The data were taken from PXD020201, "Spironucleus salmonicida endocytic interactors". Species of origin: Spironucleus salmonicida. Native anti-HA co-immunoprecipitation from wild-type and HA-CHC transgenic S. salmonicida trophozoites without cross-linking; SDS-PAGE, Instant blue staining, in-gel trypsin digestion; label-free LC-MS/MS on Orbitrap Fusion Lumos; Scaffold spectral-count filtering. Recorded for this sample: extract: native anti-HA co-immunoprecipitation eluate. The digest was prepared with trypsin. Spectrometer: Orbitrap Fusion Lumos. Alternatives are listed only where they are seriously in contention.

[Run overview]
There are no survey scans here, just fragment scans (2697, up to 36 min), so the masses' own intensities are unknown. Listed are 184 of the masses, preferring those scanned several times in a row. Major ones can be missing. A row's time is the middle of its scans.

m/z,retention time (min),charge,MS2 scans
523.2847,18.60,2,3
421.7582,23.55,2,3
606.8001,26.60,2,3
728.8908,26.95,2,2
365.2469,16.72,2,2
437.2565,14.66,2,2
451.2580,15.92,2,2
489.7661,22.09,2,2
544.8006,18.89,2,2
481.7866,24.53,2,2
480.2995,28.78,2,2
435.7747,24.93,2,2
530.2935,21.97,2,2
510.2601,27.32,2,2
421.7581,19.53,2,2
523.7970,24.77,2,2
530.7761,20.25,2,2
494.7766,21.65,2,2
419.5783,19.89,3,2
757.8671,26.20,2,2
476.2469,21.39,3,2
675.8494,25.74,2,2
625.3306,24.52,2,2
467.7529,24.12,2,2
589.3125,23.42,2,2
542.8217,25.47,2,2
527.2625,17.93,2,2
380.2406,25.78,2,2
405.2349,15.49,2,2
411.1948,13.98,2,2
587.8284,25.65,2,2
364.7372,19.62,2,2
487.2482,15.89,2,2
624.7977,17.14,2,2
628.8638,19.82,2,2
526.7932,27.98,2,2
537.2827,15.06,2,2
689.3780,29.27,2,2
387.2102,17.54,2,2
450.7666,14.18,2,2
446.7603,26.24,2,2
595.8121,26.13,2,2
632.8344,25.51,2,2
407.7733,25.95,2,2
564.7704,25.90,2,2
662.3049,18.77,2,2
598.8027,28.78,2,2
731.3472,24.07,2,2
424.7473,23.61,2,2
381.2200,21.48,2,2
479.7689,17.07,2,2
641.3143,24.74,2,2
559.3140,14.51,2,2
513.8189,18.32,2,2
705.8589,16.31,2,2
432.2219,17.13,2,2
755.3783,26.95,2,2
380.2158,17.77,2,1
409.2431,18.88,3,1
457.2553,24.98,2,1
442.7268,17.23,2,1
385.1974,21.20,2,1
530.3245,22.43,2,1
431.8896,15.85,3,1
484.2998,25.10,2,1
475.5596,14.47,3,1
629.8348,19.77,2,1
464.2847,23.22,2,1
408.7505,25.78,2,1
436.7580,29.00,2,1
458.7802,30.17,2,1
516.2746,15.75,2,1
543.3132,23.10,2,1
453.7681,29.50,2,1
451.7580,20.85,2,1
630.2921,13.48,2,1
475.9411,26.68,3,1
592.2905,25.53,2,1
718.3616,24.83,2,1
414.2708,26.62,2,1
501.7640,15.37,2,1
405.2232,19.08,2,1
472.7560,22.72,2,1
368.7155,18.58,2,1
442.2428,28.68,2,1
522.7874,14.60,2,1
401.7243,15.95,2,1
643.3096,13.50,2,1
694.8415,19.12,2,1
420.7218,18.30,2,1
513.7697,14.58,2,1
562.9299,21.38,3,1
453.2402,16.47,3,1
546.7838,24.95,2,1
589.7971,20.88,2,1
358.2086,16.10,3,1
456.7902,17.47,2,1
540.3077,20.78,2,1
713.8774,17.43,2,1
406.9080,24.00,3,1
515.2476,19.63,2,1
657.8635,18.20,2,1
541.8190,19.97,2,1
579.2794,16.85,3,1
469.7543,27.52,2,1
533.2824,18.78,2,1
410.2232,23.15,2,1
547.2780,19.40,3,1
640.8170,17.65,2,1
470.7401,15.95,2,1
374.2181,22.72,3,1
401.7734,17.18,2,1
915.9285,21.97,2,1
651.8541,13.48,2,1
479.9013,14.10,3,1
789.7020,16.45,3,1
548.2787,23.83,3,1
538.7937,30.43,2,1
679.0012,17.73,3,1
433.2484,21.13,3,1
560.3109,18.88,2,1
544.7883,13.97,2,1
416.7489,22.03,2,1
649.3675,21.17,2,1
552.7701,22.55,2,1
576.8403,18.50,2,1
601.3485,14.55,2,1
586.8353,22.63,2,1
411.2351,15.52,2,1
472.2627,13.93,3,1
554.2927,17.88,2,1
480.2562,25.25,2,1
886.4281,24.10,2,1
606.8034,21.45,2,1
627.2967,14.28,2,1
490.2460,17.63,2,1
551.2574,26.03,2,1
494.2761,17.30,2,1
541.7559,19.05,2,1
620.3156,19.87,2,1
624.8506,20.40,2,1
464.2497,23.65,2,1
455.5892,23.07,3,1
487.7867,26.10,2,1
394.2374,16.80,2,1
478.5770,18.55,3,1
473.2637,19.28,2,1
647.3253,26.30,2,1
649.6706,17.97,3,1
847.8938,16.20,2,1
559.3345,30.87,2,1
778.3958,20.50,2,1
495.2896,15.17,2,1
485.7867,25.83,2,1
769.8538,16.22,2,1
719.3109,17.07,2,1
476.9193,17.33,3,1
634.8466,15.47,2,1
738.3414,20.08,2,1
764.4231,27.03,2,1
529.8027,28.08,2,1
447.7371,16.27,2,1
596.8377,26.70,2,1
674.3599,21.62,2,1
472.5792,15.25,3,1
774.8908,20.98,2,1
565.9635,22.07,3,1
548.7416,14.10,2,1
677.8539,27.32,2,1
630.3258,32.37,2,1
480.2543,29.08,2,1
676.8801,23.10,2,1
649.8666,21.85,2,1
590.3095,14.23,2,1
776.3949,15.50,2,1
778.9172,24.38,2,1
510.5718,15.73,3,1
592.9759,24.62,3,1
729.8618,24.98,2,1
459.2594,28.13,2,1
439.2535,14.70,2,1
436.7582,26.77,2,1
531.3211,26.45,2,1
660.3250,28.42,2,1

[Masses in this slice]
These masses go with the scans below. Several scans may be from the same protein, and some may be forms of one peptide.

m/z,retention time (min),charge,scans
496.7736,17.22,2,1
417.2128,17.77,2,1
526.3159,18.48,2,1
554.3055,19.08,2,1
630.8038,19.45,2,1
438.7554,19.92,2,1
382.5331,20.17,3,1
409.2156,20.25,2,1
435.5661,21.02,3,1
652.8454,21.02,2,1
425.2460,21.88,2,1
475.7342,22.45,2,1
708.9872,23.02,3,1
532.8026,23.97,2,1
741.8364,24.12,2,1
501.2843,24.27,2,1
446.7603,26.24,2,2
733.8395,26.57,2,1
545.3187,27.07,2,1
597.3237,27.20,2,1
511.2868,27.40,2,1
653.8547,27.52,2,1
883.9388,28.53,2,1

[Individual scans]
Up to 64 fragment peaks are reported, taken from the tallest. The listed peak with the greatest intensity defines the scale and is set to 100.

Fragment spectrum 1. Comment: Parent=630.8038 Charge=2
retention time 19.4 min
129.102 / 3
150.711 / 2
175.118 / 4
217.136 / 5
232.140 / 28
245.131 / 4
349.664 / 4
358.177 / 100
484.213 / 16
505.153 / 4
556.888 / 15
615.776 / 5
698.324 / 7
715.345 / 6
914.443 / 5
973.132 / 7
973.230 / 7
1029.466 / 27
Matched peaks:
175.118  y1 +R
232.140  y2 +G
715.345  y6
358.177  y6²⁺
245.131  b2 +ML
914.443  b8
1029.466  b9 +D
698.324  y6-NH3
349.664  y6-NH3²⁺
217.136  a2
484.213  internal-DPRD
Possible sequences:
1) MLSVDPRDDGR, probability 99%
Protein: Dpy-30 motif-containing protein (SS50377_16446, V6LSQ8)

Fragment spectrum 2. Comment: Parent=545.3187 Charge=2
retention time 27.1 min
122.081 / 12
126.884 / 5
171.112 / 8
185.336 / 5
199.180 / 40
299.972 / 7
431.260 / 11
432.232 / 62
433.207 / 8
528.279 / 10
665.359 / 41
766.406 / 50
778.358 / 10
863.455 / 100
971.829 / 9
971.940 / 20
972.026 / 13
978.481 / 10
Matched peaks:
431.260  y4
665.359  y6 +SF
766.406  y7 +T
863.455  y8 +P
432.232  y8²⁺
199.180  a2
171.112  internal-IG
433.207  internal-PTSF
Possible sequences:
1) LIPTSFIGNK, probability 90%
Protein: Rapamycin-insensitive companion of mTOR domain-containing protein (SS50377_18528, V6LEX4)

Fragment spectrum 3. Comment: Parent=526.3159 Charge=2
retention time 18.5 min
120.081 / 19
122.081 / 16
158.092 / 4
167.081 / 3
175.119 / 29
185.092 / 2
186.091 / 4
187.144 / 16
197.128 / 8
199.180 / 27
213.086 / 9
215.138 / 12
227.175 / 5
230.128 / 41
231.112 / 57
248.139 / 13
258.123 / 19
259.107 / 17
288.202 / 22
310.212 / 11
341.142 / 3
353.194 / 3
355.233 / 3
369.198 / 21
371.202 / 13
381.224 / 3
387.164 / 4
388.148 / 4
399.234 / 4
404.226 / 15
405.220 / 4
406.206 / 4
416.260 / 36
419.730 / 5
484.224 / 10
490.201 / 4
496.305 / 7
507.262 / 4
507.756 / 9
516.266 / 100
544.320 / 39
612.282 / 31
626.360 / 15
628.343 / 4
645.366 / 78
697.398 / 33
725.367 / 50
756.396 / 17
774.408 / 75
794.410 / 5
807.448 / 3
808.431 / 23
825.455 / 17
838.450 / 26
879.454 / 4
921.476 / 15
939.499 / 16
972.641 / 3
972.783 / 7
Matched peaks:
371.202  y3 +HSK
626.360  y6 +AAL
697.398  y7 +A
825.455  y8 +Q
227.175  b2 +LL
355.233  b3 +Q
353.194  y3-H2O
807.448  y8-H2O
808.431  y8-NH3
404.226  y8-H2O²⁺
199.180  a2
Possible sequences:
1) LLQAAALHSK, probability 90%
Protein: Uncharacterized protein (SS50377_14935, V6LL49)
Likely co-fragmented peptide: QFETQQLR (2+, m/z 525.27): y1 175.119, y2 288.202, y3 416.260, y4 544.320, y5 645.366, y6 774.408, y7 921.476

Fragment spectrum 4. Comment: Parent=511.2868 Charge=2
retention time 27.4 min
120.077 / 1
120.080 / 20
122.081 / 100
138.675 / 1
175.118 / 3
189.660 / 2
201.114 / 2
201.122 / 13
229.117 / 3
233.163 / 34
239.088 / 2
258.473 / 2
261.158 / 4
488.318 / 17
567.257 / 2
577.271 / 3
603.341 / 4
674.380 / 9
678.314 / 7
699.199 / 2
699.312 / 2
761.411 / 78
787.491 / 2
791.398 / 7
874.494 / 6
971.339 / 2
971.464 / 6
Matched peaks:
175.118  y1 +R
488.318  y4 +SLI
603.341  y5 +D
674.380  y6 +A
761.411  y7 +S
874.494  y8 +I
261.158  b2 +FI
233.163  a2
201.122  internal-IS
120.080  F immonium
Possible sequences:
1) FISADSLIR, probability 99%
Protein: Vesicle-fusing ATPase (SS50377_26433, A0A9P8RWS5)

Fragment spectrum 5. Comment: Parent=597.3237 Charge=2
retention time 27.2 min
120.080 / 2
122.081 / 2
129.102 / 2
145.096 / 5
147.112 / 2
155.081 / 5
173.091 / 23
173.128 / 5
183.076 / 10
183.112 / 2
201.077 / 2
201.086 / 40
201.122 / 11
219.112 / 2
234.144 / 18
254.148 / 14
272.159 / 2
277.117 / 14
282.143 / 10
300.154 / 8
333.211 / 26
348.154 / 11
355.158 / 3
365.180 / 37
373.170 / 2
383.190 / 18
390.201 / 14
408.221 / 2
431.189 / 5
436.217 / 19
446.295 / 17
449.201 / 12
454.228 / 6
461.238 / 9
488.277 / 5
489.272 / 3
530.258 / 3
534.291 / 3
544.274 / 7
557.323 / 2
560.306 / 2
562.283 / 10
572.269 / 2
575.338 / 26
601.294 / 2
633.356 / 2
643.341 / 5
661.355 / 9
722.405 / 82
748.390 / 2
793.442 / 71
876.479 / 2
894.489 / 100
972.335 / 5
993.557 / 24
Matched peaks:
147.112  y1 +K
234.144  y2 +S
333.211  y3 +V
446.295  y4 +I
575.338  y5 +E
722.405  y6 +F
793.442  y7 +A
894.489  y8 +T
993.557  y9 +V
201.086  b2 +EA
300.154  b3 +V
129.102  y1-H2O
557.323  y5-H2O
876.479  y8-H2O
488.277  y9-H2O²⁺
183.076  b2-H2O
282.143  b3-H2O
383.190  b4-H2O
454.228  b5-H2O
601.294  b6-H2O
173.091  a2
272.159  a3
173.128  internal-VT-CO
183.112  internal-VT-H2O
201.122  internal-VT
219.112  internal-AF
277.117  internal-FE
348.154  internal-AFE
390.201  internal-FEI
449.201  internal-TAFE
461.238  internal-AFEI
120.080  F immonium
Possible sequences:
1) EAVTAFEIVSK, probability 99%
Protein: Dpy-30 motif-containing protein (SS50377_16446, V6LSQ8)

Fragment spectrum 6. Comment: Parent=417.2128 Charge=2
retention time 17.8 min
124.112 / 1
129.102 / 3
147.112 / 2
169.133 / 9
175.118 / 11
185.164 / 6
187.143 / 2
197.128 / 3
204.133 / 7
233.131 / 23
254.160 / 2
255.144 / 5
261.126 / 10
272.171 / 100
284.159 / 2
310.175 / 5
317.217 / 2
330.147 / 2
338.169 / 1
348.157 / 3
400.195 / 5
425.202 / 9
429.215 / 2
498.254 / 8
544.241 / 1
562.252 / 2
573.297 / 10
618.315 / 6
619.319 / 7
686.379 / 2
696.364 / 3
Matched peaks:
175.118  y1 +R
272.171  y2 +P
573.297  y5 +SVD
686.379  y6 +L
261.126  b2 +M(ox)L
348.157  b3 +S
562.252  b5 +VD
254.160  y2-H2O
255.144  y2-NH3
197.128  b2-CH4SO
284.159  b3-CH4SO
330.147  b3-H2O
429.215  b4-H2O
498.254  b5-CH4SO
544.241  b5-H2O
233.131  a2
Possible sequences:
1) M(ox)LSVDPR, probability 99%
Protein: Dpy-30 motif-containing protein (SS50377_16446, V6LSQ8)

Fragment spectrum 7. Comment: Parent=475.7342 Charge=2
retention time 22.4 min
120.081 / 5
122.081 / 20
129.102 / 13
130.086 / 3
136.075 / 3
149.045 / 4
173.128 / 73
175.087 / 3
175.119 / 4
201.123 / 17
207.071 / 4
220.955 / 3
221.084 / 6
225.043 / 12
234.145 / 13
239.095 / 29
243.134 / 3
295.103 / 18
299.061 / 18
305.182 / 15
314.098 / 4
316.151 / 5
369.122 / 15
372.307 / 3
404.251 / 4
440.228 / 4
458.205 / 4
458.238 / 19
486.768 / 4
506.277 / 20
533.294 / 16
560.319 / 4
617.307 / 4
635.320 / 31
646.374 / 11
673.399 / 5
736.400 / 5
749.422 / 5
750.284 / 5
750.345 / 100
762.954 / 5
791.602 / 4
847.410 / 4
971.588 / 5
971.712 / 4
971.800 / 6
Matched peaks:
175.119  y1 +R
506.277  y4 +SLM
635.320  y5 +E
750.345  y6 +D
201.123  b2 +SL
316.151  b3 +D
617.307  y5-H2O
173.128  a2
Possible sequences:
1) SLDESLMR, probability 98%
Protein: Dynein heavy chain (SS50377_17131, V6LF91)

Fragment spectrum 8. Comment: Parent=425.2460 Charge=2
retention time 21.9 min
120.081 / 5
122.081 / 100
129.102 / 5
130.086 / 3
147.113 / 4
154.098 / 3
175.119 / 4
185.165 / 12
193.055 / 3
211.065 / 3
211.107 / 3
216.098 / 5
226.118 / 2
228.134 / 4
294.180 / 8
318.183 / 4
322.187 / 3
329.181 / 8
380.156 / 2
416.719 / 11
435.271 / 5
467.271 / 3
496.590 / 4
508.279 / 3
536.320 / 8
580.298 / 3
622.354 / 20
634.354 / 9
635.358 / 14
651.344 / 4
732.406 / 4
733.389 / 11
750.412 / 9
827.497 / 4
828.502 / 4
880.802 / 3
Matched peaks:
147.113  y1 +K
294.180  y2 +F
622.354  y5 +TNL
750.412  y6 +Q
228.134  b2 +VQ
329.181  b3 +T
129.102  y1-H2O
130.086  y1-NH3
732.406  y6-H2O
733.389  y6-NH3
211.107  b2-NH3
120.081  F immonium
Possible sequences:
1) VQTNLFK, probability 99%
Protein: Rapamycin-insensitive companion of mTOR domain-containing protein (SS50377_18528, V6LEX4)

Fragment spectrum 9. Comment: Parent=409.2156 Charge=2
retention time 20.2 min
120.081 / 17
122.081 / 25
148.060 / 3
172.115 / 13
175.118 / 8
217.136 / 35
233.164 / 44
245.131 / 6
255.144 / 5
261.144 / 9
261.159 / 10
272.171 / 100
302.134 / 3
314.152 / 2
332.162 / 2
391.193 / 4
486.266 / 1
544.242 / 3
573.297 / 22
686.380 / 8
Against scan 6, this peptide measures about 15.99 Da lighter. The peaks in common include that scan's y1, y2, y5 and y6. Shifted by that mass: that scan's b2 to 245.131, b3 to 332.162.
Matched peaks:
175.118  y1 +R
272.171  y2 +P
486.266  y4 +VD
573.297  y5 +S
686.380  y6 +L
245.131  b2 +ML
332.162  b3 +S
255.144  y2-NH3
314.152  b3-H2O
217.136  a2
302.134  internal-SVD
Possible sequences:
1) MLSVDPR, probability 99%
Protein: Dpy-30 motif-containing protein (SS50377_16446, V6LSQ8)

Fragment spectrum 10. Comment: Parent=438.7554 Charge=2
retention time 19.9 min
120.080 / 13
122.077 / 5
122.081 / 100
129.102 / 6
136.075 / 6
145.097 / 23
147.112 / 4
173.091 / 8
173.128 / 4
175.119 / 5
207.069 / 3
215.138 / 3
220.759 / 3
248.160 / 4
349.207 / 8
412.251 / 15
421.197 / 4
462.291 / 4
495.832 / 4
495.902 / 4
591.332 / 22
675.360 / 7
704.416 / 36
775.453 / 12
Matched peaks:
147.112  y1 +K
248.160  y2 +T
349.207  y3 +T
462.291  y4 +I
591.332  y5 +E
704.416  y6 +L
775.453  y7 +A
173.091  b2 +TA
129.102  y1-H2O
145.097  a2
Possible sequences:
1) TALEITTK, probability 99%
Protein: Dynein heavy chain (SS50377_17131, V6LF91)

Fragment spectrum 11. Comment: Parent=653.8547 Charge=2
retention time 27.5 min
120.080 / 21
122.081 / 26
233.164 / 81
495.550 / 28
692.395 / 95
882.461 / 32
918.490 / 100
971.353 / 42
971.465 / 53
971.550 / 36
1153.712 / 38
Matched peaks:
692.395  y6
918.490  y8 +PE
233.164  a2
120.080  F immonium
Possible sequences:
1) FLQPEPTFISK, probability 60%
Protein: Dynein heavy chain (SS50377_17131, V6LF91), if the peptide is right

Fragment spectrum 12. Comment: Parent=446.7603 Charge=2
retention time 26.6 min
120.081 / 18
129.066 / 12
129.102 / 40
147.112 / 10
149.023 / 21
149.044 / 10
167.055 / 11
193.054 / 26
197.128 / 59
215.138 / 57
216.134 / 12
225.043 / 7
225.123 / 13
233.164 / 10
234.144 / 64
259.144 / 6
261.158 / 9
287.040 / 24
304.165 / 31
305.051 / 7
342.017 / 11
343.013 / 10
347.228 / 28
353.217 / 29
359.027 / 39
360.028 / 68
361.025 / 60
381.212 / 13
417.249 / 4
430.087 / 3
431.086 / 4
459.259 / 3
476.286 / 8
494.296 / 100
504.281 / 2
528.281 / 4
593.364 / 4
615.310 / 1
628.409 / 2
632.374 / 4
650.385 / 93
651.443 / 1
Matched peaks:
147.112  y1 +K
234.144  y2 +S
347.228  y3 +L
494.296  y4 +F
593.364  y5 +V
650.385  y6 +G
129.102  y1-H2O
216.134  y2-H2O
476.286  y4-H2O
632.374  y6-H2O
225.123  b2-H2O
381.212  b4-H2O
528.281  b5-H2O
215.138  a2
233.164  internal-FL-CO
261.158  internal-FL
304.165  internal-GVF
417.249  internal-IGVF
120.081  F immonium
Possible sequences:
1) EIGVFLSK, probability 98%
Protein: Dpy-30 motif-containing protein (SS50377_16446, V6LSQ8)

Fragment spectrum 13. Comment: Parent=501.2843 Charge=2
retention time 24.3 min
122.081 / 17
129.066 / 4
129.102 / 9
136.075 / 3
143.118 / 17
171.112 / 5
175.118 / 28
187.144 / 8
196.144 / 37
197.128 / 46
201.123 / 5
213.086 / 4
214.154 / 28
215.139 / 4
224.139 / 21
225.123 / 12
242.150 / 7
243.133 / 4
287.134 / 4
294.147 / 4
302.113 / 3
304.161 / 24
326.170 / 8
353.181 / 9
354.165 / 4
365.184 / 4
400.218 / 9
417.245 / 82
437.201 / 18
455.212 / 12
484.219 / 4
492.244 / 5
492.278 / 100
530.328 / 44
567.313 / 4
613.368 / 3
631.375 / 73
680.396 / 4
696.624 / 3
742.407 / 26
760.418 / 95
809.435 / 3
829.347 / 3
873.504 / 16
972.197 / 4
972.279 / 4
Matched peaks:
175.118  y1 +R
304.161  y2 +E
417.245  y3 +L
530.328  y4 +I
631.375  y5 +T
760.418  y6 +E
873.504  y7 +L
242.150  b2 +QL
287.134  y2-NH3
400.218  y3-NH3
613.368  y5-H2O
742.407  y6-H2O
224.139  b2-H2O
225.123  b2-NH3
353.181  b3-H2O
354.165  b3-NH3
455.212  b4-NH3
567.313  b5-H2O
680.396  b6-H2O
809.435  b7-H2O
214.154  a2
492.278  prec-H2O²⁺
187.144  internal-TI-CO
197.128  internal-TI-H2O
215.139  internal-TI
243.133  internal-LE
Possible sequences:
1) QLETILER, probability 99%
Protein: Coatomer beta subunit (SS50377_13149, V6M0Y7)

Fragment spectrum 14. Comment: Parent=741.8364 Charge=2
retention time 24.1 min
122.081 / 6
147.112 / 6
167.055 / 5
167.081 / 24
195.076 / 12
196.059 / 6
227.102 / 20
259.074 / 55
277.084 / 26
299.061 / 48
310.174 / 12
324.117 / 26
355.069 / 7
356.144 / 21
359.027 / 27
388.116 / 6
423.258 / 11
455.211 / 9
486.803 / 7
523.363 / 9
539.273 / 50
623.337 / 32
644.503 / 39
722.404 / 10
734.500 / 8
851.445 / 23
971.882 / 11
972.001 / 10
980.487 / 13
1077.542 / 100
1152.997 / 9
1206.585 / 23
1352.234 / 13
Matched peaks:
147.112  y1 +K
310.174  y2 +Y
423.258  y3 +L
623.337  y5 +AE
722.404  y6 +V
851.445  y7 +E
980.487  y8 +E
1077.542  y9 +P
539.273  y9²⁺
1206.585  y10 +E
277.084  b2 +EM(ox)
259.074  b2-H2O
388.116  b3-H2O
227.102  internal-EP
356.144  internal-EPE
455.211  internal-PEEV
Possible sequences:
1) EM(ox)EPEEVAELYK, probability 99%
Protein: Dpy-30 motif-containing protein (SS50377_16446, V6LSQ8)

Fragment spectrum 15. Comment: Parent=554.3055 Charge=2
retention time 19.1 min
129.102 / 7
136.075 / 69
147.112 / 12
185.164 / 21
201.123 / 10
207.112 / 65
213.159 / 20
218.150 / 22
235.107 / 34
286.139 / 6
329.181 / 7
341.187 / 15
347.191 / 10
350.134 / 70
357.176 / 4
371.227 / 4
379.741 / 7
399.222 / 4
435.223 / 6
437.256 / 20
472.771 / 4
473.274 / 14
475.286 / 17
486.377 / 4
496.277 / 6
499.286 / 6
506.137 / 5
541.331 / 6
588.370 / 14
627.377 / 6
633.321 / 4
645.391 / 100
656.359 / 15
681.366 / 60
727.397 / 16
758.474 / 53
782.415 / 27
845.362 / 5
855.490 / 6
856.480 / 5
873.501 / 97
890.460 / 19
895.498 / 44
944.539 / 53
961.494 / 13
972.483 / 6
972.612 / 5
Matched peaks:
147.112  y1 +K
218.150  y2 +A
347.191  y3 +E
475.286  y4 +K
588.370  y5 +L
645.391  y6 +G
758.474  y7 +L
379.741  y7²⁺
873.501  y8 +D
437.256  y8²⁺
944.539  y9 +A
472.771  y9²⁺
235.107  b2 +YA
350.134  b3 +D
633.321  b6 +LGL
890.460  b8 +KE
961.494  b9 +A
129.102  y1-H2O
201.123  y2-NH3
329.181  y3-H2O
627.377  y6-H2O
371.227  y7-NH3²⁺
855.490  y8-H2O
856.480  y8-NH3
207.112  a2
286.139  internal-DLG
357.176  internal-ADLG
399.222  internal-DLGL
136.075  Y immonium
Possible sequences:
1) YADLGLKEAK, probability 99%
Protein: Dpy-30 motif-containing protein (SS50377_16446, V6LSQ8)

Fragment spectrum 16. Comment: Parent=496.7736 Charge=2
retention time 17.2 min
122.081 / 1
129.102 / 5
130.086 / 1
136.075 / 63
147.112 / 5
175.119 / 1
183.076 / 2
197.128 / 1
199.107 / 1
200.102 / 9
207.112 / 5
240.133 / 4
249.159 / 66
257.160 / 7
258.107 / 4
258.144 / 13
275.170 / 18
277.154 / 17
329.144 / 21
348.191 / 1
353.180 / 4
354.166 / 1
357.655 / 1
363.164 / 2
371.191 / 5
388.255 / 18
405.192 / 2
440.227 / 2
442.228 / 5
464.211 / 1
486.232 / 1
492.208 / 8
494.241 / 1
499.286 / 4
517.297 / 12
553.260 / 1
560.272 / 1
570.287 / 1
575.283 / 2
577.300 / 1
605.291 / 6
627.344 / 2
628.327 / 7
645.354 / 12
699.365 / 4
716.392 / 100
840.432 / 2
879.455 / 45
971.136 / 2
Matched peaks:
147.112  y1 +K
275.170  y2 +Q
388.255  y3 +I
517.297  y4 +E
645.354  y5 +Q
716.392  y6 +A
879.455  y7 +Y
440.227  y7²⁺
277.154  b2 +IY
348.191  b3 +A
605.291  b5 +QE
129.102  y1-H2O
130.086  y1-NH3
257.160  y2-H2O
258.144  y2-NH3
499.286  y4-H2O
627.344  y5-H2O
628.327  y5-NH3
699.365  y6-NH3
249.159  a2
577.300  a5
200.102  internal-AQ
258.107  internal-QE
329.144  internal-AQE
353.180  internal-QEI-H2O
363.164  internal-YAQ
371.191  internal-QEI
442.228  internal-AQEI
492.208  internal-YAQE
136.075  Y immonium
Possible sequences:
1) IYAQEIQK, probability 99%
Protein: Dpy-30 motif-containing protein (SS50377_16446, V6LSQ8)

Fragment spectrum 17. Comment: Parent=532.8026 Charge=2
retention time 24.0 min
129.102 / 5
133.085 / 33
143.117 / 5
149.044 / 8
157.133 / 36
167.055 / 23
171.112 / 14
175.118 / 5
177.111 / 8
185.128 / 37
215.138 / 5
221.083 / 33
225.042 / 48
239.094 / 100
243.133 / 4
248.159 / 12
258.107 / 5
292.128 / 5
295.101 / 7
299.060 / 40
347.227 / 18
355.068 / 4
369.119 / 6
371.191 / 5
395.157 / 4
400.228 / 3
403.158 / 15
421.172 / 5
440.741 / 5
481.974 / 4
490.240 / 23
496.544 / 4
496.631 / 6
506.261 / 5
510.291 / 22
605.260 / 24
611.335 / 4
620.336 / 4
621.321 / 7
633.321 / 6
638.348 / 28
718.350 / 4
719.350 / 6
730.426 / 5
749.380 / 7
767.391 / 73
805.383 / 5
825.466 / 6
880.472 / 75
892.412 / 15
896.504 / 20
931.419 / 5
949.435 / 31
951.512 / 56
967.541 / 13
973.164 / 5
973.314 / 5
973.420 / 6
Matched peaks:
248.159  y2 +TK
347.227  y3 +V
510.291  y4 +Y
638.348  y5 +Q
767.391  y6 +E
880.472  y7 +I
440.741  y7²⁺
951.512  y8 +A
185.128  b2 +IA
129.102  y1-H2O
620.336  y5-H2O
621.321  y5-NH3
749.380  y6-H2O
157.133  a2
371.191  internal-IEQ
403.158  internal-EQY-H2O
421.172  internal-EQY
Possible sequences:
1) IAIEQYVTK, probability 99%
Protein: Dynein heavy chain (SS50377_17131, V6LF91)

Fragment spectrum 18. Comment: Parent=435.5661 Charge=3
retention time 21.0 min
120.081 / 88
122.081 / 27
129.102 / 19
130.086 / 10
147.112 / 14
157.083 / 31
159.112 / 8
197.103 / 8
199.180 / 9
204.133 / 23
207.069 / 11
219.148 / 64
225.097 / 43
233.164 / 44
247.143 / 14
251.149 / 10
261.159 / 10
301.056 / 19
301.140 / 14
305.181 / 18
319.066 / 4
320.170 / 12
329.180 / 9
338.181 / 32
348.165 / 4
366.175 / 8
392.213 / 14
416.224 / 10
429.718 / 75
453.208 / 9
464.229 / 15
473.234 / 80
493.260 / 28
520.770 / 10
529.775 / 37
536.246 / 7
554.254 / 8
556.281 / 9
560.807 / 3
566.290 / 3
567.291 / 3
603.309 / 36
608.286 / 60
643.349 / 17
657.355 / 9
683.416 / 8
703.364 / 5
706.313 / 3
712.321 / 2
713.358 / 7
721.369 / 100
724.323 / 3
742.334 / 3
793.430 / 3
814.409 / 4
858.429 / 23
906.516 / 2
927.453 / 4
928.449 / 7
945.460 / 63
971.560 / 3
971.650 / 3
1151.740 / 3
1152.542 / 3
Matched peaks:
147.112  y1 +K
204.133  y2 +G
305.181  y3 +T
392.213  y4 +S
493.260  y5 +T
608.286  y6 +D
721.369  y7 +L
858.429  y8 +H
429.718  y8²⁺
945.460  y9 +S
473.234  y9²⁺
529.775  y10²⁺ +I
603.309  y11²⁺ +F
247.143  b2 +VF
129.102  y1-H2O
130.086  y1-NH3
703.364  y7-H2O
927.453  y9-H2O
464.229  y9-H2O²⁺
520.770  y10-H2O²⁺
219.148  a2
197.103  internal-SH-CO
225.097  internal-SH
233.164  internal-FI-CO
251.149  internal-HL
261.159  internal-FI
320.170  internal-ISH-H2O
338.181  internal-ISH
366.175  internal-HLD
453.208  internal-SHLD
120.081  F immonium
Possible sequences:
1) VFISHLDTSTGK, probability 99%
Protein: Dpy-30 motif-containing protein (SS50377_16446, V6LSQ8)

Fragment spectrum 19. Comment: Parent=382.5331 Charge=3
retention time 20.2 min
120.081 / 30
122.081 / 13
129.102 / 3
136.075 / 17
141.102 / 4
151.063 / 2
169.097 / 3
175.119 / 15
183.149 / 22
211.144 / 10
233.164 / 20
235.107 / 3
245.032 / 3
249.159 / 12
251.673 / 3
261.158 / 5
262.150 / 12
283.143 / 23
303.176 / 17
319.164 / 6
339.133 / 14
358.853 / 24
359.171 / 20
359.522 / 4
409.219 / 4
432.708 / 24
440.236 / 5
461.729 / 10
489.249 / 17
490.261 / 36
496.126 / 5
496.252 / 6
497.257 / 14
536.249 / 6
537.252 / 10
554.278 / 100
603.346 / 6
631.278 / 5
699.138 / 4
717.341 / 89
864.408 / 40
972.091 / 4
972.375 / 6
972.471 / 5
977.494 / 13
Matched peaks:
175.119  y1 +R
303.176  y2 +Q
440.236  y3 +H
497.257  y4 +G
554.278  y5 +G
717.341  y6 +Y
359.171  y6²⁺
864.408  y7 +F
432.708  y7²⁺
977.494  y8 +L
489.249  y8²⁺
358.853  y9³⁺ +P
169.097  b2 +AP
537.252  y5-NH3
141.102  a2
183.149  internal-PL-CO
211.144  internal-PL
233.164  internal-LF-CO
261.158  internal-LF
120.081  F immonium
136.075  Y immonium
Possible sequences:
1) APLFYGGHQR, probability 99%
Protein: Dpy-30 motif-containing protein (SS50377_16446, V6LSQ8)

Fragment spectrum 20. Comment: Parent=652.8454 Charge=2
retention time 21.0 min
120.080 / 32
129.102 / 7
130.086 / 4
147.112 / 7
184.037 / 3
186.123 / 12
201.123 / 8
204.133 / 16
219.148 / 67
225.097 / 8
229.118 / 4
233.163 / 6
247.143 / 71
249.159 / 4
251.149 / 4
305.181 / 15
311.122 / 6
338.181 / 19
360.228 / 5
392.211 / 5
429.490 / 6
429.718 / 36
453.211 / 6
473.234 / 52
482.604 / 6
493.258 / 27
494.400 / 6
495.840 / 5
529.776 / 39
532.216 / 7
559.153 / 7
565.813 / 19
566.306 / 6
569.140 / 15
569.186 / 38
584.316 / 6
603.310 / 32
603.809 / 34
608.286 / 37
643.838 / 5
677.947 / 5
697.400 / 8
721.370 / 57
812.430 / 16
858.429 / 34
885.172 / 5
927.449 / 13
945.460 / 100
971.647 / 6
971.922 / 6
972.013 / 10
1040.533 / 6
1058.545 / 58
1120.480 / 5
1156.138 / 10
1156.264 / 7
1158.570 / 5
Same neutral mass as scan 18, in a different charge state and at about the same time. The peaks in common include that scan's y6, y7, y8, y8²⁺, y9, y9²⁺, y10²⁺ and y11²⁺.
Matched peaks:
147.112  y1 +K
204.133  y2 +G
305.181  y3 +T
392.211  y4 +S
493.258  y5 +T
608.286  y6 +D
721.370  y7 +L
858.429  y8 +H
429.718  y8²⁺
945.460  y9 +S
473.234  y9²⁺
1058.545  y10 +I
529.776  y10²⁺
603.310  y11²⁺ +F
247.143  b2 +VF
360.228  b3 +I
584.316  b5 +SH
697.400  b6 +L
812.430  b7 +D
1158.570  b11
129.102  y1-H2O
130.086  y1-NH3
186.123  y2-H2O
927.449  y9-H2O
1040.533  y10-H2O
566.306  b5-H2O
219.148  a2
643.838  prec-H2O²⁺
201.123  internal-IS
225.097  internal-SH
229.118  internal-LD
251.149  internal-HL
338.181  internal-ISH
453.211  internal-SHLD
120.080  F immonium
603.809  y11²⁺ isotope
Possible sequences:
1) VFISHLDTSTGK, probability 99%
Protein: Dpy-30 motif-containing protein (SS50377_16446, V6LSQ8)

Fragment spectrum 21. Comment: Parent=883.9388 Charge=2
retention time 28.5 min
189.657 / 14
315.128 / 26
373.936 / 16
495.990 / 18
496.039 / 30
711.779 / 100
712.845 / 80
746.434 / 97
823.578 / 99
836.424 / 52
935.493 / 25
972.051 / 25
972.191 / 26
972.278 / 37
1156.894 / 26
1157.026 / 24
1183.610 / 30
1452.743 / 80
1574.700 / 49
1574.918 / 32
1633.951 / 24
Matched peaks:
836.424  y7
935.493  y8 +V
1183.610  y10 +FT
1452.743  y13 +PTA
315.128  b3 +NAE
Possible sequences:
1) NAEPTAFTVTQADFVR, probability 90%
Protein: Vesicle-fusing ATPase (SS50377_26433, A0A9P8RWS5)

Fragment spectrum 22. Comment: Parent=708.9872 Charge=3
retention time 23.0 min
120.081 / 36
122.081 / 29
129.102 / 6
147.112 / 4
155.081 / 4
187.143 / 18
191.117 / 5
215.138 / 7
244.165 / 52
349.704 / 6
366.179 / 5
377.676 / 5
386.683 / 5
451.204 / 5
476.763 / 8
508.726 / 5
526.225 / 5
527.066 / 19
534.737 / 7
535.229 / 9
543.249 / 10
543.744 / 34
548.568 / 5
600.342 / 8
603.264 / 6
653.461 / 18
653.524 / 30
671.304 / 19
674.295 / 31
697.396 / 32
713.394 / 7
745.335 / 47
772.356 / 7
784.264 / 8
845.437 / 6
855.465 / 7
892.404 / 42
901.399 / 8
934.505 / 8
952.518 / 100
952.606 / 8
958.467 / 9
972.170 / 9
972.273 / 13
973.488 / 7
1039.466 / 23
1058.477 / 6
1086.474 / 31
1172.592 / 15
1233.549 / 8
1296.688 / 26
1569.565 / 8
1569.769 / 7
Matched peaks:
147.112  y1 +K
244.165  y2 +P
603.264  y5 +EDD
674.295  y6 +A
745.335  y7 +A
892.404  y8 +F
1039.466  y9 +F
543.249  b4
671.304  b5 +Q
772.356  b6 +T
386.683  b6²⁺
901.399  b7 +E
451.204  b7²⁺
1086.474  b9 +NA
543.744  b9²⁺
1233.549  b10 +F
129.102  y1-H2O
526.225  b4-NH3
377.676  b6-H2O²⁺
534.737  b9-H2O²⁺
535.229  b9-NH3²⁺
1058.477  a9
366.179  internal-AFF
120.081  F immonium
Possible sequences:
1) QREEQTENAFFAAEDDPK, probability 99%
Protein: Dpy-30 motif-containing protein (SS50377_16446, V6LSQ8)
Likely co-fragmented peptide: TLEKPEFQAQPGTPPQLSR (3+, m/z 708.71): b2 215.138, y5 600.342, y6 697.396, b7 845.437, y8 855.465, y9 952.518, b10 1172.592

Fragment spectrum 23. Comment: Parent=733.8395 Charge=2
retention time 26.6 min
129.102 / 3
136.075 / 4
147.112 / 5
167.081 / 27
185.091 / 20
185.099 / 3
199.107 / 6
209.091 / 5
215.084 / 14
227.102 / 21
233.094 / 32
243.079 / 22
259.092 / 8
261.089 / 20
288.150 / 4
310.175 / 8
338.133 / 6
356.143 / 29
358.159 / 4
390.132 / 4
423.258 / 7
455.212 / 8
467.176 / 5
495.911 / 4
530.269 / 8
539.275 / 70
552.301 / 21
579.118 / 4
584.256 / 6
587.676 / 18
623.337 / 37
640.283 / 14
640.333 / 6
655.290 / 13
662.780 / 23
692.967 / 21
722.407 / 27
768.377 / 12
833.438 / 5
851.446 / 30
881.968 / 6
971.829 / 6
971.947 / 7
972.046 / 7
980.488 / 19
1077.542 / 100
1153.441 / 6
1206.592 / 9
Relative to scan 14, the neutral mass is about 15.99 Da lighter. Recurring here: that scan's y3, y5, y6, y7, y8, y9, y9²⁺ and y10. Moved by the same mass: that scan's b2 to 261.089.
Matched peaks:
147.112  y1 +K
310.175  y2 +Y
423.258  y3 +L
552.301  y4 +E
623.337  y5 +A
722.407  y6 +V
851.446  y7 +E
980.488  y8 +E
1077.542  y9 +P
539.275  y9²⁺
1206.592  y10 +E
261.089  b2 +EM
390.132  b3 +E
129.102  y1-H2O
833.438  y7-H2O
530.269  y9-H2O²⁺
243.079  b2-H2O
233.094  a2
199.107  internal-EP-CO
209.091  internal-EP-H2O
227.102  internal-EP
259.092  internal-EE
338.133  internal-EPE-H2O
356.143  internal-EPE
358.159  internal-EEV
455.212  internal-PEEV
655.290  internal-PEEVAE
136.075  Y immonium
Possible sequences:
1) EMEPEEVAELYK, probability 99%
Protein: Dpy-30 motif-containing protein (SS50377_16446, V6LSQ8)

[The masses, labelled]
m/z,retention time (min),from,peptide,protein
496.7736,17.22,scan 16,IYAQEIQK,Dpy-30 motif-containing protein (V6LSQ8)
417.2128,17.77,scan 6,M(ox)LSVDPR,Dpy-30 motif-containing protein (V6LSQ8)
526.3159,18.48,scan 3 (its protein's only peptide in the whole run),LLQAAALHSK,Uncharacterized protein (V6LL49) (rests on one peptide)
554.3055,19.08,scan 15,YADLGLKEAK,Dpy-30 motif-containing protein (V6LSQ8)
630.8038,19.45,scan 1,MLSVDPRDDGR,Dpy-30 motif-containing protein (V6LSQ8)
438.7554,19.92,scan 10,TALEITTK,Dynein heavy chain (V6LF91)
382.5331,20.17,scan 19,APLFYGGHQR,Dpy-30 motif-containing protein (V6LSQ8)
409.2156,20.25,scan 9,MLSVDPR,Dpy-30 motif-containing protein (V6LSQ8)
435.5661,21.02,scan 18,VFISHLDTSTGK,Dpy-30 motif-containing protein (V6LSQ8)
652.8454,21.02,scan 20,VFISHLDTSTGK,Dpy-30 motif-containing protein (V6LSQ8)
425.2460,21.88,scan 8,VQTNLFK,Rapamycin-insensitive companion of mTOR domain-containing protein (V6LEX4)
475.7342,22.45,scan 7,SLDESLMR,Dynein heavy chain (V6LF91)
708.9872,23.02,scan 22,QREEQTENAFFAAEDDPK,Dpy-30 motif-containing protein (V6LSQ8)
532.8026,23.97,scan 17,IAIEQYVTK,Dynein heavy chain (V6LF91)
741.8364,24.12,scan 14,EM(ox)EPEEVAELYK,Dpy-30 motif-containing protein (V6LSQ8)
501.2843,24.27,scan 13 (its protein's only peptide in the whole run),QLETILER,Coatomer beta subunit (V6M0Y7) (rests on one peptide)
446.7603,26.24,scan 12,EIGVFLSK,Dpy-30 motif-containing protein (V6LSQ8)
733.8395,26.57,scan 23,EMEPEEVAELYK,Dpy-30 motif-containing protein (V6LSQ8)
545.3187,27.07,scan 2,LIPTSFIGNK,Rapamycin-insensitive companion of mTOR domain-containing protein (V6LEX4)
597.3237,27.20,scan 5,EAVTAFEIVSK,Dpy-30 motif-containing protein (V6LSQ8)
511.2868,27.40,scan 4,FISADSLIR,Vesicle-fusing ATPase (A0A9P8RWS5)
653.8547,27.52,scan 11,FLQPEPTFISK (uncertain),"Dynein heavy chain (V6LF91), if the peptide is right"
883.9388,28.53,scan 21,NAEPTAFTVTQADFVR,Vesicle-fusing ATPase (A0A9P8RWS5)

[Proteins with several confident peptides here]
- Scans 1, 5, 6, 9, 12, 14, 15, 16, 18, 19, 20, 22 and 23: 10 peptides of Dpy-30 motif-containing protein (SS50377_16446, V6LSQ8). These scans cover residues 4-15, 78-88, 132-143, 289-306, 488-506, 522-539 and 599-608 of its 1083 residues.
- Scans 2 and 8: 2 peptides of Rapamycin-insensitive companion of mTOR domain-containing protein (SS50377_18528, V6LEX4). These scans cover residues 541-550 and 1311-1317 of its 1491 residues.
- Scans 4 and 21: 2 peptides of Vesicle-fusing ATPase (SS50377_26433, A0A9P8RWS5). These scans cover residues 462-477 and 561-569 of its 739 residues.
- Scans 7, 10 and 17: 3 peptides of Dynein heavy chain (SS50377_17131, V6LF91). These scans cover residues 287-294, 811-819 and 3838-3845 of its 4713 residues. Scan 11 may belong here too.